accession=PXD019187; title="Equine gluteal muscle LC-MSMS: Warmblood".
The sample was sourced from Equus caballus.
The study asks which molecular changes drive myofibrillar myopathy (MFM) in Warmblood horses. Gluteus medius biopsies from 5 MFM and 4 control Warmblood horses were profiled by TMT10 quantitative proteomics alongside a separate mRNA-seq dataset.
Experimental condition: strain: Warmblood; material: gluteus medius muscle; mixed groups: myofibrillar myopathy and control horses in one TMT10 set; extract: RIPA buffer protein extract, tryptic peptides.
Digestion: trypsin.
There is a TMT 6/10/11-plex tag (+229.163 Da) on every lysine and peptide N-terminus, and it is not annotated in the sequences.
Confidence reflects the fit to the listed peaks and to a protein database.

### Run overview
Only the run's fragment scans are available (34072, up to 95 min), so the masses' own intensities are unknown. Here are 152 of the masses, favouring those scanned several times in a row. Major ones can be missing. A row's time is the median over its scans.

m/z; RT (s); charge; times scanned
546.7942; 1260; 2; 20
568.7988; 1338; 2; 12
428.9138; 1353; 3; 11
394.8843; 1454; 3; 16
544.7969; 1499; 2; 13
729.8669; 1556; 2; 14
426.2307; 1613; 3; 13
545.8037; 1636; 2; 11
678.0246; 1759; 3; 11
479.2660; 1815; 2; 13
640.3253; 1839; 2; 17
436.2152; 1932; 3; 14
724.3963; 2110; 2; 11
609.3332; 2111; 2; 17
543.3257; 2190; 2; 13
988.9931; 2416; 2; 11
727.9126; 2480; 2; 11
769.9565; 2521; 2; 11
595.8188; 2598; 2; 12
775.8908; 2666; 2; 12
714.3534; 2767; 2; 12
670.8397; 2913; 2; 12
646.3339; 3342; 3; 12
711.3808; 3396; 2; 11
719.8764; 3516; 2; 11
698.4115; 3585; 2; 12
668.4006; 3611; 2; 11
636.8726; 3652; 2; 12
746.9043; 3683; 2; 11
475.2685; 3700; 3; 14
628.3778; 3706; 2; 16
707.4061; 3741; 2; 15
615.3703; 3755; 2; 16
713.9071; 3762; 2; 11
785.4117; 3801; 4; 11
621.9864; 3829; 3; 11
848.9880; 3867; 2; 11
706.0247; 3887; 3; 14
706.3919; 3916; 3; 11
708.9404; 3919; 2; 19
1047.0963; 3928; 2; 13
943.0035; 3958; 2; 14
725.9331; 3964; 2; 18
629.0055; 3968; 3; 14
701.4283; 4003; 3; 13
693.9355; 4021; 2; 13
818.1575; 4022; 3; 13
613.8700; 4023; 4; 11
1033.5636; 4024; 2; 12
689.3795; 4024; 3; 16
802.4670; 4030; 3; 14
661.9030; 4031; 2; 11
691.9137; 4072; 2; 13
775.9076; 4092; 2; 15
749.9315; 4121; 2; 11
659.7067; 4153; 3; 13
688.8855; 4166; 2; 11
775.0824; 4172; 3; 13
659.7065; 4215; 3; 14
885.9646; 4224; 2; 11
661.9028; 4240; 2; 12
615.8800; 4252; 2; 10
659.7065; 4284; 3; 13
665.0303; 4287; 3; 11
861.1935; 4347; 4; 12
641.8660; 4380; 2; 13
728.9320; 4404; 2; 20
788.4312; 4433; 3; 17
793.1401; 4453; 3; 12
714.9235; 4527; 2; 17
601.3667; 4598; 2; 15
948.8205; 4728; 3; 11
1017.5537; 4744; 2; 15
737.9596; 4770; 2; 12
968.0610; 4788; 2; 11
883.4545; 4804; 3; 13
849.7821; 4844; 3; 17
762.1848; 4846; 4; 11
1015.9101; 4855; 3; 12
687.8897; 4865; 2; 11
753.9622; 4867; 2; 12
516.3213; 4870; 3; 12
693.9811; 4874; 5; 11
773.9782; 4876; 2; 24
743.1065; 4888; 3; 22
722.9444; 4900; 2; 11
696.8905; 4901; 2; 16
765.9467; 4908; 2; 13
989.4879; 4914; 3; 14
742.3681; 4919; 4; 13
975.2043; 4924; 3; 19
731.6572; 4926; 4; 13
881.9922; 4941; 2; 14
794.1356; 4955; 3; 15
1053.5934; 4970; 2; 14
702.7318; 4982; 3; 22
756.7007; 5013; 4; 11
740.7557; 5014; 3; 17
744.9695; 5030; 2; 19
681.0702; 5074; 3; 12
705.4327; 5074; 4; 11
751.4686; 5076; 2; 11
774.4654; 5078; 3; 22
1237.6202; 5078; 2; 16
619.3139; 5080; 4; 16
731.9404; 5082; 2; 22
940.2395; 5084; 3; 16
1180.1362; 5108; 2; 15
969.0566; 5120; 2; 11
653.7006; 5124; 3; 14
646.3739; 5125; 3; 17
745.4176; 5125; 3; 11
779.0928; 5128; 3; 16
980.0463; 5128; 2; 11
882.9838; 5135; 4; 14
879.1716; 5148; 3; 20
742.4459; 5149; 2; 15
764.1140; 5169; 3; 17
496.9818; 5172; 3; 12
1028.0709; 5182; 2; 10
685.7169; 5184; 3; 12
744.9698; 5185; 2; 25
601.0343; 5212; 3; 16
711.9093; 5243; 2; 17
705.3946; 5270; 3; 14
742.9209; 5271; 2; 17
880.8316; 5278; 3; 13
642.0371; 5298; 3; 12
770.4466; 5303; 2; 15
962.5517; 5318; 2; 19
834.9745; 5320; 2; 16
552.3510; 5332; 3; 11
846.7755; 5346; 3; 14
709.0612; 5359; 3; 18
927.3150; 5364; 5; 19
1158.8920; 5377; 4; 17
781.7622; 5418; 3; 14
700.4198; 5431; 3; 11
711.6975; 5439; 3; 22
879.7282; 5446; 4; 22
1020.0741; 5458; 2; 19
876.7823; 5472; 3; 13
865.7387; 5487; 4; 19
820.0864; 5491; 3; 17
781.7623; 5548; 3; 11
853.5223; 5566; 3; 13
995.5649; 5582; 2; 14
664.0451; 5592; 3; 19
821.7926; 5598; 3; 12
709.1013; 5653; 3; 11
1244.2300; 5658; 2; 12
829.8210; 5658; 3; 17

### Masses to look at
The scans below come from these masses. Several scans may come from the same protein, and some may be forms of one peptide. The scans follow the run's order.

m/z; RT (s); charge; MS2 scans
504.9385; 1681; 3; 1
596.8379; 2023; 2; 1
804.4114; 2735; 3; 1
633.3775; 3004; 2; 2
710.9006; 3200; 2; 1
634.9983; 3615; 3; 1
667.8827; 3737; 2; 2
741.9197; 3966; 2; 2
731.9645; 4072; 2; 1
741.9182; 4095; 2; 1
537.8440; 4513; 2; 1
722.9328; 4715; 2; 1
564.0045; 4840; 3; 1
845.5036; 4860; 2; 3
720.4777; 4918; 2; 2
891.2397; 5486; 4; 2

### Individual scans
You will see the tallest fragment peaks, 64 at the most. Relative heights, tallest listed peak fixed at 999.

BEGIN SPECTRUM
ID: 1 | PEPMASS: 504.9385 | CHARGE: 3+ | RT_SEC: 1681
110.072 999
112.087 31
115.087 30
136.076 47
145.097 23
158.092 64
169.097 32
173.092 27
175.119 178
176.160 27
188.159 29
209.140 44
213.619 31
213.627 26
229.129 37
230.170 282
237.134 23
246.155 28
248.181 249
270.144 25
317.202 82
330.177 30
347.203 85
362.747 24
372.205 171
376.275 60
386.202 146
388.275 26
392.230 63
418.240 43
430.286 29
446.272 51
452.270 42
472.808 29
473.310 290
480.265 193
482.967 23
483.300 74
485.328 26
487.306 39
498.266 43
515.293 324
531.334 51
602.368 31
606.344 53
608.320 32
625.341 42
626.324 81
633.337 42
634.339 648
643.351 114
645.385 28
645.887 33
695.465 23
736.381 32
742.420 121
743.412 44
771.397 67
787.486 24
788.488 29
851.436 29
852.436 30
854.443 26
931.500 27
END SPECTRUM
Assignment: SYPGHVQPATAR
Assignment confidence: 0.99
Explained peaks: imm H (110.072); b4 (634.339); y5 (515.293); whole tag (230.170); b2 (480.265); y1 (175.119); b5²⁺ (386.202); y7 (742.420); y6 (643.351); y3 (347.203); b1 (317.202); y6-NH3 (626.324); b5 (771.397); y1-NH3 (158.092); a4 (606.344); imm Y (136.076); int. HV-CO (209.140); y5-NH3 (498.266); y4 (418.240); a2 (452.270); y6-H2O (625.341); y2-NH3 (229.129); int. PA (169.097); imm R-NH3 (112.087); y3-NH3 (330.177); y2 (246.155); int. AT (173.092); int. PAT (270.144); int. AT-CO (145.097); int. HV (237.134)

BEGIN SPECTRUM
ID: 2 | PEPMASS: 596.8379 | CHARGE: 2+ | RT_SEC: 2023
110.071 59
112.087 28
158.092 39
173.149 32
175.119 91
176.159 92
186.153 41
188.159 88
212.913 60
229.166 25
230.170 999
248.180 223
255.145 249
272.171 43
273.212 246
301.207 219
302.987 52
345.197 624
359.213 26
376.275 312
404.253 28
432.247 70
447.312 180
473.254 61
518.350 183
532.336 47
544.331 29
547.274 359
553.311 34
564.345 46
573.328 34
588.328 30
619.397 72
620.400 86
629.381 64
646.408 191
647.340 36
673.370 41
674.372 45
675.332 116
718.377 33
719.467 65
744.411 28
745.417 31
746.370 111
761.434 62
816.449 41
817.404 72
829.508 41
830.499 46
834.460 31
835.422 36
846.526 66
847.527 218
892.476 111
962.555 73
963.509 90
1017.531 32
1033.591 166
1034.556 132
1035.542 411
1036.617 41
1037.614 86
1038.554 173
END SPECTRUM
Assignment: AMDQAAK
Assignment confidence: 0.99
Explained peaks: whole tag (230.170); b3 (547.274); y1 (376.275); a1 (273.212); b1 (301.207); y4 (646.408); y3 (518.350); y2 (447.312); b4 (675.332); b5 (746.370); y6 (892.476); b6 (817.404); b2 (432.247); y4-NH3 (629.381); y5 (761.434); a4 (647.340); a5 (718.377); precursor-NH3²⁺ (588.328); a2 (404.253); y5-NH3 (744.411)

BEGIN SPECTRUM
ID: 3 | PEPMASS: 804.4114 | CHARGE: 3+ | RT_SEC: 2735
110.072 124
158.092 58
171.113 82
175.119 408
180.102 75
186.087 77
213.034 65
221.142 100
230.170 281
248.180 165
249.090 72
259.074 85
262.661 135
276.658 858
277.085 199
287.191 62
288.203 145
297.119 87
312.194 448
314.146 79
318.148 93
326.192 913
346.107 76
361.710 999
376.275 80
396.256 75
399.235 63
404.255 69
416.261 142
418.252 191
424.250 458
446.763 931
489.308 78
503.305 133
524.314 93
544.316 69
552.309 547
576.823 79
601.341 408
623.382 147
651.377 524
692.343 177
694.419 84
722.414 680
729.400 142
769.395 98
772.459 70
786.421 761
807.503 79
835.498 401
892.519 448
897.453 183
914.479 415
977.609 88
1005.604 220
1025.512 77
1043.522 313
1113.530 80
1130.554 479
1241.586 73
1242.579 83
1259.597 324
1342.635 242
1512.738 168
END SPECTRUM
Assignment: GHQVALGLM[+15.9949]ESEQGQGQQLR
Assignment confidence: 0.99
Explained peaks: b5²⁺ (361.710); b7²⁺ (446.763); b4²⁺ (326.192); b3²⁺ (276.658); y7 (786.421); b5 (722.414); b3 (552.309); b4 (651.377); y10 (1130.554); b2 (424.250); b7 (892.519); y8 (914.479); y1 (175.119); y5 (601.341); b6 (835.498); y11 (1259.597); y9 (1043.522); whole tag (230.170); y12-CH4SO (1342.635); b8 (1005.604); int. M[+15.9949]E (277.085); b6²⁺ (418.252); y8-NH3 (897.453); y14-CH4SO (1512.738); a4 (623.382); y2 (288.203); y6 (729.400); y3 (416.261); b8²⁺ (503.305); imm H (110.072); y7-NH3 (769.395); int. GLM[+15.9949] (318.148); a3 (524.314); a8 (977.609); int. M[+15.9949]E-H2O (259.074); a5 (694.419); y11-NH3 (1242.579); int. VA (171.113); y10-NH3 (1113.530); b9²⁺ (576.823); a6 (807.503); int. QGQ (314.146); y9-H2O (1025.512); int. QG (186.087); a2 (396.256); y11-H2O (1241.586); int. M[+15.9949]E-CO (249.090); y4 (544.316); y3-NH3 (399.235); b1 (287.191); y1-NH3 (158.092)

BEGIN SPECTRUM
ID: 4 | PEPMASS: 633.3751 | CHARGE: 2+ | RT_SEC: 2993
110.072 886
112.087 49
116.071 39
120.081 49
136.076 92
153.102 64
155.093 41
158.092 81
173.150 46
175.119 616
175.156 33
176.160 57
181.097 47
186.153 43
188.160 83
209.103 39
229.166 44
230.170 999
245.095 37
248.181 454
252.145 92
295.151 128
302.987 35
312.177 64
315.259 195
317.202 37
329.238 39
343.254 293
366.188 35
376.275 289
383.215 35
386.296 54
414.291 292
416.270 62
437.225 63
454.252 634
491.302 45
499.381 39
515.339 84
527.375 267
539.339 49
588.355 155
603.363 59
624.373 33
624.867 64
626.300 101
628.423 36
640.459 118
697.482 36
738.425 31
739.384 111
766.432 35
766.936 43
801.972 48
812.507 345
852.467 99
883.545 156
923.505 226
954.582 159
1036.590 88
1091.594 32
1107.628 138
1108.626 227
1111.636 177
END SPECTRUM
Assignment: LALIGDAAHR
Assignment confidence: 0.99
Explained peaks: whole tag (230.170); imm H (110.072); y4 (454.252); y1 (175.119); b6 (812.507); b1 (343.254); b2 (414.291); b3 (527.375); y9 (923.505); a1 (315.259); b8 (954.582); b7 (883.545); y2-NH3 (295.151); b4 (640.459); y7 (739.384); y6 (626.300); y8 (852.467); y1-NH3 (158.092); precursor-NH3²⁺ (624.867); y2 (312.177); y4-NH3 (437.225); a2 (386.296); imm R-NH3 (112.087); a3 (499.381); int. AH (209.103); b5 (697.482); y3-NH3 (366.188); y3 (383.215); precursor-H2O²⁺ (624.373)

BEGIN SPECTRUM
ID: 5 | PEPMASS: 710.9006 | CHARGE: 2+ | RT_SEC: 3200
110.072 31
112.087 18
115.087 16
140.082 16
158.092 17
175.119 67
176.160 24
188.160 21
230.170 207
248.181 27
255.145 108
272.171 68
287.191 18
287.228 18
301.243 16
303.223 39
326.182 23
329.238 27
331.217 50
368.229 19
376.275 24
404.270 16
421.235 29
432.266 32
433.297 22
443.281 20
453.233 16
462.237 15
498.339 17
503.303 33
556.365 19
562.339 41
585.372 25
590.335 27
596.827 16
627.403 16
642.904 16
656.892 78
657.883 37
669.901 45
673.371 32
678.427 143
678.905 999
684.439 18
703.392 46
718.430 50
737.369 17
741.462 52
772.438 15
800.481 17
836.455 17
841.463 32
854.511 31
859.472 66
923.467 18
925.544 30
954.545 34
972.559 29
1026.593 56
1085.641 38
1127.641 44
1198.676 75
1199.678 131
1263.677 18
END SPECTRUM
Assignment: TTASM[+15.9949]VSILPR
Assignment confidence: 0.99
Explained peaks: precursor-CH4SO²⁺ (678.905); whole tag (230.170); y2-NH3 (255.145); y2 (272.171); y1 (175.119); b7-CH4SO (859.472); y10-CH4SO (1026.593); b1 (331.217); a4 (562.339); a1 (303.223); b9-CH4SO (1085.641); b3 (503.303); b5-CH4SO (673.371); b2 (432.266); y8-CH4SO (854.511); y9-CH4SO (925.544); b8-CH4SO (972.559); b4 (590.335); y5 (585.372); y3-NH3 (368.229); y6 (684.439); b7 (923.467); imm R-NH3 (112.087); y1-NH3 (158.092); y4 (498.339); b5 (737.369); a2 (404.270); b6-CH4SO (772.438)

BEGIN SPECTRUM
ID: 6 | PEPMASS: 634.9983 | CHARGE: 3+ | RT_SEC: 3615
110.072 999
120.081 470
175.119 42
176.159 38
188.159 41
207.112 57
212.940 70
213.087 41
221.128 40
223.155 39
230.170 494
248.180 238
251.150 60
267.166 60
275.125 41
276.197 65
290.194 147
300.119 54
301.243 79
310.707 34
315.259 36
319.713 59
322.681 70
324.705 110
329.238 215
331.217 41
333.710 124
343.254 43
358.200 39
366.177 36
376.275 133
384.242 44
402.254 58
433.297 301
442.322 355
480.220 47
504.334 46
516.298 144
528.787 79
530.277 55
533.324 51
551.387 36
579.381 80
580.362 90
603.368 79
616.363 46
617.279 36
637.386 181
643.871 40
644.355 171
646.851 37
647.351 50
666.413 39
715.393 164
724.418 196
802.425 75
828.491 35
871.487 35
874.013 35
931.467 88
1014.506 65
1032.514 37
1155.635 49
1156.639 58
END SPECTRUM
Assignment: TANQASETFSGFGK
Assignment confidence: 0.99
Explained peaks: whole tag (230.170); imm F (120.081); y2 (433.297); y5 (724.418); y4 (637.386); b4 (644.355); b5 (715.393); b3 (516.298); y1 (376.275); y3 (580.362); b7 (931.467); b6 (802.425); b8-H2O (1014.506); b2 (402.254); a4 (616.363); b2-H2O (384.242); b1 (331.217); b8 (1032.514); y6 (871.487)

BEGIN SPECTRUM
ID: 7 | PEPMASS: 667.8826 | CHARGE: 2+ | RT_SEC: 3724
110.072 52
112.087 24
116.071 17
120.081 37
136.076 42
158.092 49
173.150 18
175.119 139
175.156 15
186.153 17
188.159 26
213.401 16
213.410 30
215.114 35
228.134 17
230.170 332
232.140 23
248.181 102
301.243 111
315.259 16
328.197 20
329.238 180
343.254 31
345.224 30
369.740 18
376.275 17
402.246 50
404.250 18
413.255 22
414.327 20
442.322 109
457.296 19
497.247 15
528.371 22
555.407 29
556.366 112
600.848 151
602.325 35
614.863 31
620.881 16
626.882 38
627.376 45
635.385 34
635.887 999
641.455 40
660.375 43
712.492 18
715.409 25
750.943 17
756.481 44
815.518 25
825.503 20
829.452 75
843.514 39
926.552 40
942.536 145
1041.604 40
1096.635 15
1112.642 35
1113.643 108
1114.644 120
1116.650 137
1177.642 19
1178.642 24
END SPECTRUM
Assignment: VINISSM[+15.9949]LGR
Assignment confidence: 0.99
Explained peaks: precursor-CH4SO²⁺ (635.887); whole tag (230.170); b1 (329.238); y9-CH4SO (942.536); y1 (175.119); b3 (556.366); a1 (301.243); b2 (442.322); y8-CH4SO (829.452); y1-NH3 (158.092); b5 (756.481); b7-CH4SO (926.552); b6 (843.514); y6-CH4SO (602.325); y2-NH3 (215.114); y3 (345.224); y7-CH4SO (715.409); a6 (815.518); imm R-NH3 (112.087); y2 (232.140); a3 (528.371); b6-H2O (825.503); a2 (414.327); y3-NH3 (328.197)

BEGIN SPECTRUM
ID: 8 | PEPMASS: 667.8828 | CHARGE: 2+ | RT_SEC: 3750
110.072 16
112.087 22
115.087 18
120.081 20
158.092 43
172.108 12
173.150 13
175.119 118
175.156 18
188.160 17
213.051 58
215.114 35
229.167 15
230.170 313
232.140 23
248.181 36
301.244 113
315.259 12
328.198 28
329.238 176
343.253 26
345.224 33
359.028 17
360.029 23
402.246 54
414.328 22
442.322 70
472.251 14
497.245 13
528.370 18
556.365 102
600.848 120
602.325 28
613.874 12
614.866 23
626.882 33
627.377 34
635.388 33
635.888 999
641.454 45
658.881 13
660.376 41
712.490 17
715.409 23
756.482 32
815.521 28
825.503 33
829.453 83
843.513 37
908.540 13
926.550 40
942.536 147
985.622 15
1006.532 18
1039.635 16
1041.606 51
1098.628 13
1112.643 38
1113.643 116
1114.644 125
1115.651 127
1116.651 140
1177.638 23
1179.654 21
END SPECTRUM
The same precursor as scan 7 and at about the same time. Recurring here: that scan's b1, b2, b3, b5, b6, y1, y2 and y3.
Assignment: VINISSM[+15.9949]LGR
Assignment confidence: 0.99
Explained peaks: precursor-CH4SO²⁺ (635.888); whole tag (230.170); b1 (329.238); y9-CH4SO (942.536); y1 (175.119); a1 (301.244); b3 (556.365); y8-CH4SO (829.453); b2 (442.322); y1-NH3 (158.092); b7-CH4SO (926.550); b6 (843.513); y2-NH3 (215.114); b6-H2O (825.503); y3 (345.224); b5 (756.482); y6-CH4SO (602.325); y3-NH3 (328.198); a6 (815.521); y2 (232.140); y7-CH4SO (715.409); a2 (414.328); imm R-NH3 (112.087); a3 (528.370); y9 (1006.532); b8-CH4SO (1039.635); precursor-H2O²⁺ (658.881)

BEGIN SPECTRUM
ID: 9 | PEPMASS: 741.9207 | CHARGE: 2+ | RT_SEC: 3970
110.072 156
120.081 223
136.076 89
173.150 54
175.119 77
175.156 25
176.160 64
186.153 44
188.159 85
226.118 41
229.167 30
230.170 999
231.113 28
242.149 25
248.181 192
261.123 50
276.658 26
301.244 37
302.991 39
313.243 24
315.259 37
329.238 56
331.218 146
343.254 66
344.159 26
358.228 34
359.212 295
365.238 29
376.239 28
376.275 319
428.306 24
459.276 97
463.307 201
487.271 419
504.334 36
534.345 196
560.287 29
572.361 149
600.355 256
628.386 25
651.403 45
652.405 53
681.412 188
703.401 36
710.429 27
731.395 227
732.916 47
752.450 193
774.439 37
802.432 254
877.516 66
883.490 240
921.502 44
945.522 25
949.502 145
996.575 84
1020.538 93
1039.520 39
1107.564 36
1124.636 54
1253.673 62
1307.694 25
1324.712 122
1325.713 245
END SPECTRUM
Assignment: EQIMAFASK
Assignment confidence: 0.99
Explained peaks: whole tag (230.170); b2 (487.271); y1 (376.275); b1 (359.212); b3 (600.355); b5 (802.432); y6 (883.490); b4 (731.395); imm F (120.081); y2 (463.307); y3 (534.345); y5 (752.450); y4 (681.412); a3 (572.361); a1 (331.218); b6 (949.502); a2 (459.276); b7 (1020.538); y7 (996.575); y8 (1124.636); precursor-H2O²⁺ (732.916); a6 (921.502); a5 (774.439); b8 (1107.564); a4 (703.401); int. QI (242.149)

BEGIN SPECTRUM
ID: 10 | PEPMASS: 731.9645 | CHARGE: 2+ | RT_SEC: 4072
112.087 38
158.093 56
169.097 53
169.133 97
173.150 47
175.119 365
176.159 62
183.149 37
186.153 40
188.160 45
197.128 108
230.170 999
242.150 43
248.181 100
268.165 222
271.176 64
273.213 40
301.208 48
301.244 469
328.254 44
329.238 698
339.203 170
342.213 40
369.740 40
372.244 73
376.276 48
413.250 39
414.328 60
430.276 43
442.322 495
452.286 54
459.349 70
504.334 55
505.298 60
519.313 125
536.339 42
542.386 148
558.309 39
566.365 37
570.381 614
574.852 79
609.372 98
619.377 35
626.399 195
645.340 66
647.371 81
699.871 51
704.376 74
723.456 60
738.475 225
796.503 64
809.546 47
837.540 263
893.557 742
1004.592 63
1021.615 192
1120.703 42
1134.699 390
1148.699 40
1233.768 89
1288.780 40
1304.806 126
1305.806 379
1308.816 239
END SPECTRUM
Assignment: VLQPAVPVAALR
Assignment confidence: 0.99
Explained peaks: whole tag (230.170); y9 (893.557); b1 (329.238); b3 (570.381); b2 (442.322); a1 (301.244); y11 (1134.699); y1 (175.119); b6 (837.540); b5 (738.475); int. PAV (268.165); y6 (626.399); y10 (1021.615); int. LQP (339.203); a3 (542.386); int. VP (197.128); y6-NH3 (609.372); int. VP-CO (169.133); y2-NH3 (271.176); y8 (796.503); y10-NH3 (1004.592); precursor-NH3²⁺ (723.456); a2 (414.328); y1-NH3 (158.093); int. PVAAL (452.286); int. PA (169.097); a6 (809.546); y4 (430.276); int. LQ (242.150); y3-NH3 (342.213); y4-NH3 (413.250); imm R-NH3 (112.087)

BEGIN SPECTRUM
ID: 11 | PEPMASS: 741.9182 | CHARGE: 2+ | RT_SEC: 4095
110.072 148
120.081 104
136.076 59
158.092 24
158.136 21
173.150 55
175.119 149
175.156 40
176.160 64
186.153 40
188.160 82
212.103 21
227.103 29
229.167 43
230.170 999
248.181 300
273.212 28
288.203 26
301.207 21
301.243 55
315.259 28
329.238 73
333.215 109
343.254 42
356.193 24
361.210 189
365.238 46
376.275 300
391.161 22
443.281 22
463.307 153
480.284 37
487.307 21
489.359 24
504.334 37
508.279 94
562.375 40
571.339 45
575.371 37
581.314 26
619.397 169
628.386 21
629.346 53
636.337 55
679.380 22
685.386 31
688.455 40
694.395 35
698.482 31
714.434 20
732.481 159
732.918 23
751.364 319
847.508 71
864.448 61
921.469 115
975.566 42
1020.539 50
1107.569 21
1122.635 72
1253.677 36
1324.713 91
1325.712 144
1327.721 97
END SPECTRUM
Assignment: MFQDIGVSK
Assignment confidence: 0.99
Explained peaks: whole tag (230.170); b4 (751.364); y1 (376.275); b1 (361.210); y4 (619.397); y5 (732.481); y2 (463.307); b6 (921.469); a1 (333.215); imm F (120.081); b2 (508.279); y8 (1122.635); y6 (847.508); b5 (864.448); b3 (636.337); b7 (1020.539); y7 (975.566); y3 (562.375); a2 (480.284); precursor-H2O²⁺ (732.918); int. FQD (391.161); b8 (1107.569)

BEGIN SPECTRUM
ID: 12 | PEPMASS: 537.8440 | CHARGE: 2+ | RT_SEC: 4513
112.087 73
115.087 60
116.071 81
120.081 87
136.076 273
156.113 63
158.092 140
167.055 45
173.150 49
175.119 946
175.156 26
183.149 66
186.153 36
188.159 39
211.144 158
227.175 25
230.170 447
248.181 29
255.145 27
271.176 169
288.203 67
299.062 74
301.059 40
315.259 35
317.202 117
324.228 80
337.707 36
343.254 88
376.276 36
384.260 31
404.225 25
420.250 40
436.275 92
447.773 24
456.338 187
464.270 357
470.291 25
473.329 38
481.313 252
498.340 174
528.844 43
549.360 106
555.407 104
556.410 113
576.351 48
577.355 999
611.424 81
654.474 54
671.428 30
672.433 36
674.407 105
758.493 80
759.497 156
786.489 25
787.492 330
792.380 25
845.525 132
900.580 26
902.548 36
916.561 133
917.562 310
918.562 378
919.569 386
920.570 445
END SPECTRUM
Assignment: SFLPLIR
Assignment confidence: 0.99
Explained peaks: b3 (577.355); y1 (175.119); whole tag (230.170); b2 (464.270); b5 (787.492); y4-NH3 (481.313); y4 (498.340); y2-NH3 (271.176); int. LP (211.144); a5 (759.497); y1-NH3 (158.092); b1 (317.202); a3 (549.360); b4 (674.407); a2 (436.275); imm F (120.081); y5 (611.424); y6 (758.493); int. LPL (324.228); imm R-NH3 (112.087); y2 (288.203); int. LP-CO (183.149); precursor-H2O²⁺ (528.844); y3-NH3 (384.260); b6 (900.580); int. LI (227.175)

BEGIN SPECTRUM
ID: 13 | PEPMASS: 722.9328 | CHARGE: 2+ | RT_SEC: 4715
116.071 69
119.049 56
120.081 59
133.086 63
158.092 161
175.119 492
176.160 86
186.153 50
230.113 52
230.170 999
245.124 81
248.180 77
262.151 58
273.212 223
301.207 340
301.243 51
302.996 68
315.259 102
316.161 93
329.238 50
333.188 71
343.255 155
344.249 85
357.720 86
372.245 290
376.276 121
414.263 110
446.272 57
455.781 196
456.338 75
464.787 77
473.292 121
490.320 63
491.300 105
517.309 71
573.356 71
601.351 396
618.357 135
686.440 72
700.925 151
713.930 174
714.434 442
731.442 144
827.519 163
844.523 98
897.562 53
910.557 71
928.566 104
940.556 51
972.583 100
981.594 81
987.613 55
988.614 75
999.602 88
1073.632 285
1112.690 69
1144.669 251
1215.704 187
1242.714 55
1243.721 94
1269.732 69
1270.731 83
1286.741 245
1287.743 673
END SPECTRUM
Assignment: AATQLLTALASR
Assignment confidence: 0.99
Explained peaks: whole tag (230.170); y1 (175.119); b5 (714.434); b4 (601.351); b1 (301.207); b2 (372.245); y10 (1073.632); y11 (1144.669); a1 (273.212); precursor-H2O²⁺ (713.930); b6 (827.519); y1-NH3 (158.092); y7 (731.442); y6 (618.357); b3 (473.292); b7 (928.566); y9 (972.583); y8 (844.523); y3-NH3 (316.161); b8 (999.602); a2 (344.249); b8-H2O (981.594); y2-NH3 (245.124); a5 (686.440); y3 (333.188); b7-H2O (910.557); a4 (573.356); y5 (517.309); b9 (1112.690); y2 (262.151); y4 (446.272); int. TQ (230.113)

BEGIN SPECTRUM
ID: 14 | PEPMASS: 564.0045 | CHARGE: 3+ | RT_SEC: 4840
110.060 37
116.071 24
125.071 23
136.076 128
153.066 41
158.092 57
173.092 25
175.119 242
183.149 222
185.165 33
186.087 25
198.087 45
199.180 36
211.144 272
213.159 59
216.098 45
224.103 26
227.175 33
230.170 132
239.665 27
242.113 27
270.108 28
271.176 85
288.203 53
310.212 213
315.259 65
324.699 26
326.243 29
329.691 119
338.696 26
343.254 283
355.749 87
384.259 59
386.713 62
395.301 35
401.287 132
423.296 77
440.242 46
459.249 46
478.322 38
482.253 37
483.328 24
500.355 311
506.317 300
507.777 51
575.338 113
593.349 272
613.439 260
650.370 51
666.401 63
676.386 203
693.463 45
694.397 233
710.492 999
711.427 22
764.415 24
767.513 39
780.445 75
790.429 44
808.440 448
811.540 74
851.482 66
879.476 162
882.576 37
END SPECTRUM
Assignment: LYSTNATPLVLLR
Assignment confidence: 0.99
Explained peaks: y6 (710.492); b5 (808.440); y4 (500.355); b2 (506.317); b1 (343.254); b3 (593.349); int. PL (211.144); y5 (613.439); y1 (175.119); b4 (694.397); int. PL-CO (183.149); int. PLV (310.212); b4-H2O (676.386); b6 (879.476); whole tag (230.170); y3 (401.287); imm Y (136.076); b3-H2O (575.338); y6²⁺ (355.749); y2-NH3 (271.176); int. PLVL (423.296); a5 (780.445); y7 (811.540); a6 (851.482); a1 (315.259); a4 (666.401); int. LV (213.159); y3-NH3 (384.259); y1-NH3 (158.092); y2 (288.203); y6-NH3 (693.463); int. TN (216.098); int. TN-H2O (198.087); b5-H2O (790.429); a2 (478.322); y8 (882.576); int. LL-CO (199.180); int. LL (227.175); int. LV-CO (185.165); int. LVL (326.243); int. NA (186.087); int. AT (173.092); y4-NH3 (483.328)

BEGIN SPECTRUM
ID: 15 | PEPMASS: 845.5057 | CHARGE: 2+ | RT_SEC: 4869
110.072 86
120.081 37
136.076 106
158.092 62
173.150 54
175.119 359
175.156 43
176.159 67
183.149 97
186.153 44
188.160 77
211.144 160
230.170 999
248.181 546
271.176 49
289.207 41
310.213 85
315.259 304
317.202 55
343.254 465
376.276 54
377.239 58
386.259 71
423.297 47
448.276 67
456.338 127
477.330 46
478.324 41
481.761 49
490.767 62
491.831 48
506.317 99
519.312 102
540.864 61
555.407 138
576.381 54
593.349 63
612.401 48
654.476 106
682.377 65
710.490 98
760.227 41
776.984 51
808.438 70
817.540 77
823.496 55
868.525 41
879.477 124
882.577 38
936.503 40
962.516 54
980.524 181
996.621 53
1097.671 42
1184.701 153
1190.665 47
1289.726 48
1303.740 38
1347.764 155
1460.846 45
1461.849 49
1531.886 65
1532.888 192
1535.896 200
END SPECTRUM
Same neutral mass as scan 14, at another charge and at about the same time. The peaks in common include that scan's b1, b2, b3, b5, b6, y1, y6 and y8.
Assignment: LYSTNATPLVLLR
Assignment confidence: 0.99
Explained peaks: whole tag (230.170); b1 (343.254); y1 (175.119); a1 (315.259); b7 (980.524); y12 (1347.764); y11 (1184.701); b6 (879.477); imm Y (136.076); b2 (506.317); y6 (710.490); int. PLV (310.213); b5 (808.438); b3 (593.349); y1-NH3 (158.092); b7-H2O (962.516); y9 (996.621); y2-NH3 (271.176); b10 (1289.726); b9 (1190.665); int. PLVL (423.297); y10 (1097.671); a2 (478.324); y8 (882.577)

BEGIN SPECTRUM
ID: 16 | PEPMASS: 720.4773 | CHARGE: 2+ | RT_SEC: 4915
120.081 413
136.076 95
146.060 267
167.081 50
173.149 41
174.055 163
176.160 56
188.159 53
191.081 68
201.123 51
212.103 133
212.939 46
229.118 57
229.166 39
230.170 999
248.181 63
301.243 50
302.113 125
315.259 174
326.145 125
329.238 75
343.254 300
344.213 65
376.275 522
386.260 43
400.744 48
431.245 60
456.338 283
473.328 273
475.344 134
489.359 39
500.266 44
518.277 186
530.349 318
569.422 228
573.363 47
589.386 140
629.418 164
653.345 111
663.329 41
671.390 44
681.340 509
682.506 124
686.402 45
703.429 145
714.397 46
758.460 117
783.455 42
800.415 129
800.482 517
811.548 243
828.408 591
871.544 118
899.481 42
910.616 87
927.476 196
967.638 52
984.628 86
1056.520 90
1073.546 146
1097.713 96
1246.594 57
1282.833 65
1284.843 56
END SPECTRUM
Assignment: ILLLEVGPK
Assignment confidence: 0.99
Explained peaks: whole tag (230.170); y1 (376.275); y3 (530.349); b1 (343.254); b2 (456.338); y2 (473.328); b5 (811.548); b3 (569.422); a1 (315.259); y4 (629.418); b4 (682.506); y6 (871.544); y5 (758.460); y8 (1097.713); b6 (910.616); y7 (984.628); b7 (967.638)

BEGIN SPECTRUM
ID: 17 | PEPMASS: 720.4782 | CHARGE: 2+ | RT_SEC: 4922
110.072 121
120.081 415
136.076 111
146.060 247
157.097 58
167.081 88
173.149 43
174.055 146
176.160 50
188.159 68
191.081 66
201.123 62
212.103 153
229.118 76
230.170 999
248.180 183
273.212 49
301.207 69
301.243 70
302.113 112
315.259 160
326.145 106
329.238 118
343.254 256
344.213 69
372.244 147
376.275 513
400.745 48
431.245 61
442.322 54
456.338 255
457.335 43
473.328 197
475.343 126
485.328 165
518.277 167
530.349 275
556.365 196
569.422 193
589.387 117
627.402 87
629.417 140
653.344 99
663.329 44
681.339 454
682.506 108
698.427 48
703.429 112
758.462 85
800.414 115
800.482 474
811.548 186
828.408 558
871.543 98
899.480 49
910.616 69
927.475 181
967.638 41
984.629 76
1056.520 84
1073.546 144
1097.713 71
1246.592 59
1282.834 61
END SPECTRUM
The same precursor as scan 16 and at about the same time. Shared peaks include that scan's y1, y2, y3, y4, y5, y6, y7 and y8.
Assignment: ILLLEVGPK
Assignment confidence: 0.99
Explained peaks: whole tag (230.170); y1 (376.275); y3 (530.349); b1 (343.254); b2 (456.338); y2 (473.328); b3 (569.422); b5 (811.548); a1 (315.259); y4 (629.417); b4 (682.506); y6 (871.543); y5 (758.462); y7 (984.629); y8 (1097.713); b6 (910.616); b7 (967.638)

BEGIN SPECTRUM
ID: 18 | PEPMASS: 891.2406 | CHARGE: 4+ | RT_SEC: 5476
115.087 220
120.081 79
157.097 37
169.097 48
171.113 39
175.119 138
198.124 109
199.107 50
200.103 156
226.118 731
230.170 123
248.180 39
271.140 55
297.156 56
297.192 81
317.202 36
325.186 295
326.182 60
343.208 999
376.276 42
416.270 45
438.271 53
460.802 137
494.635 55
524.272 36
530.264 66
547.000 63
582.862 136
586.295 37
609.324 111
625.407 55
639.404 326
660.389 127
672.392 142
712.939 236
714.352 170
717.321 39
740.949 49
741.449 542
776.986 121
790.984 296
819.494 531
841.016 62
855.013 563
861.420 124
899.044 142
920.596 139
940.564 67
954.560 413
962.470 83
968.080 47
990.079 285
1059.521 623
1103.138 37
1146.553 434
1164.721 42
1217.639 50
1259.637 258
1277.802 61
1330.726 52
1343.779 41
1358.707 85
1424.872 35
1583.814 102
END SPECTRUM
Assignment: SVFKPFIFGVGAAQAPQVLSPTFGAQDPAR
Assignment confidence: 0.99
Explained peaks: y3 (343.208); int. PQ (226.118); y10 (1059.521); b12²⁺ (855.013); b9²⁺ (741.449); b11²⁺ (819.494); y11 (1146.553); b14²⁺ (954.560); b7²⁺ (639.404); b10²⁺ (790.984); int. PQV (325.186); b15²⁺ (990.079); y12 (1259.637); b8²⁺ (712.939); y7 (714.352); int. AQ (200.103); b4 (920.596); y1 (175.119); b4²⁺ (460.802); b6²⁺ (582.862); y8 (861.420); whole tag (230.170); int. PQ-CO (198.124); y15 (1583.814); y13 (1358.707); y9 (962.470); imm F (120.081); y10²⁺ (530.264); b7 (1277.802); y3-NH3 (326.182); int. QAP (297.156); int. AAQ (271.140); int. PQVL (438.271); int. PT (199.107); int. AP (169.097); b2 (416.270); b6 (1164.721); int. PT-CO (171.113); int. GV (157.097); y5 (586.295); b1 (317.202); b8 (1424.872)

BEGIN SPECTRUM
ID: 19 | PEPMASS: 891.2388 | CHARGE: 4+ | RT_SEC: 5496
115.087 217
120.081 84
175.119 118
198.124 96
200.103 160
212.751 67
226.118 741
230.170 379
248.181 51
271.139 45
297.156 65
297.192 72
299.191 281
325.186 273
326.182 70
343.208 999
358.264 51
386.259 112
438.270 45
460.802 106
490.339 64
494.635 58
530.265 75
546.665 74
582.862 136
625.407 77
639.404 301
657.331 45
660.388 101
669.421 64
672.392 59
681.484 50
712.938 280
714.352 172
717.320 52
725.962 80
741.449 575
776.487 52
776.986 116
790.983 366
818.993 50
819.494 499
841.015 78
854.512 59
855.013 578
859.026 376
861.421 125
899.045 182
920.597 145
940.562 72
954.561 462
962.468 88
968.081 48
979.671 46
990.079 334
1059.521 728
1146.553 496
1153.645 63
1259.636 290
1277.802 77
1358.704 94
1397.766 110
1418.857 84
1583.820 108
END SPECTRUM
Same precursor as scan 18 and at about the same time. The peaks in common include scan 18's y8, y9, y10, y10²⁺, y11, y12, y13 and y15.
Assignment: SVFKPFIFGVGAAQAPQVLSPTFGAQDPAR
Assignment confidence: 0.99
Explained peaks: y3 (343.208); int. PQ (226.118); y10 (1059.521); b12²⁺ (855.013); b9²⁺ (741.449); b11²⁺ (819.494); y11 (1146.553); b14²⁺ (954.561); whole tag (230.170); b10²⁺ (790.983); b15²⁺ (990.079); b7²⁺ (639.404); y12 (1259.636); b8²⁺ (712.938); int. PQV (325.186); y7 (714.352); int. AQ (200.103); b4 (920.597); b6²⁺ (582.862); y8 (861.421); y1 (175.119); y15 (1583.820); b4²⁺ (460.802); int. PQ-CO (198.124); y13 (1358.704); y9 (962.468); imm F (120.081); b7 (1277.802); y10²⁺ (530.265); y3-NH3 (326.182); int. QAP (297.156); int. PQVL (438.270); y6 (657.331); int. AAQ (271.139)

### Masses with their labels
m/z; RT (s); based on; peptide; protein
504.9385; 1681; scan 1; SYPGHVQPATAR; HOOK3
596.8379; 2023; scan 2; AMDQAAK; SNCG
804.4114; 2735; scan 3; GHQVALGLM[+15.9949]ESEQGQGQQLR; SCRN2
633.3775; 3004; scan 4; LALIGDAAHR; COQ6
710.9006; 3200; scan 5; TTASM[+15.9949]VSILPR; SCRN2
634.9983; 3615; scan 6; TANQASETFSGFGK; SNCG
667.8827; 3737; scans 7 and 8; VINISSM[+15.9949]LGR; BDH1
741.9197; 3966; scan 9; EQIMAFASK; COQ6
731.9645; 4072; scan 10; VLQPAVPVAALR; FBXL8
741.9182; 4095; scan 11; MFQDIGVSK; CUL1
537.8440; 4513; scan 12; SFLPLIR; BDH1
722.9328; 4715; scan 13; AATQLLTALASR; FBXL8
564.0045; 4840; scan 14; LYSTNATPLVLLR; COQ6
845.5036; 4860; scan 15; LYSTNATPLVLLR; COQ6
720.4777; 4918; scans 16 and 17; ILLLEVGPK; COQ6
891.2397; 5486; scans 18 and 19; SVFKPFIFGVGAAQAPQVLSPTFGAQDPAR; SCRN2

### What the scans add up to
- Scans 2 and 6: 2 peptides of Synuclein gamma (SNCG, A0A9L0TEJ9). These scans cover residues 144-150 and 159-172 of its 178 residues.
- Scans 3, 5, 18 and 19: 3 peptides of Secernin-2 (SCRN2, F7BCV1). These scans cover residues 293-303, 322-351 and 369-388 of its 433 residues.
- Scans 4, 9, 14, 15, 16 and 17: 4 peptides of Ubiquinone biosynthesis monooxygenase COQ6, mitochondrial (COQ6, F6W424). These scans cover residues 135-143, 431-440, 503-515 and 530-538 of its 538 residues.
- Scans 7, 8 and 12: 2 peptides of D-beta-hydroxybutyrate dehydrogenase, mitochondrial (BDH1, A0A9L0RNB2). These scans cover residues 250-256 and 262-271 of its 415 residues.
- Scans 10 and 13: 2 peptides of F-box/LRR-repeat protein 8 (FBXL8, A0A3Q2HZ50). These scans cover residues 54-65 and 236-247 of its 340 residues.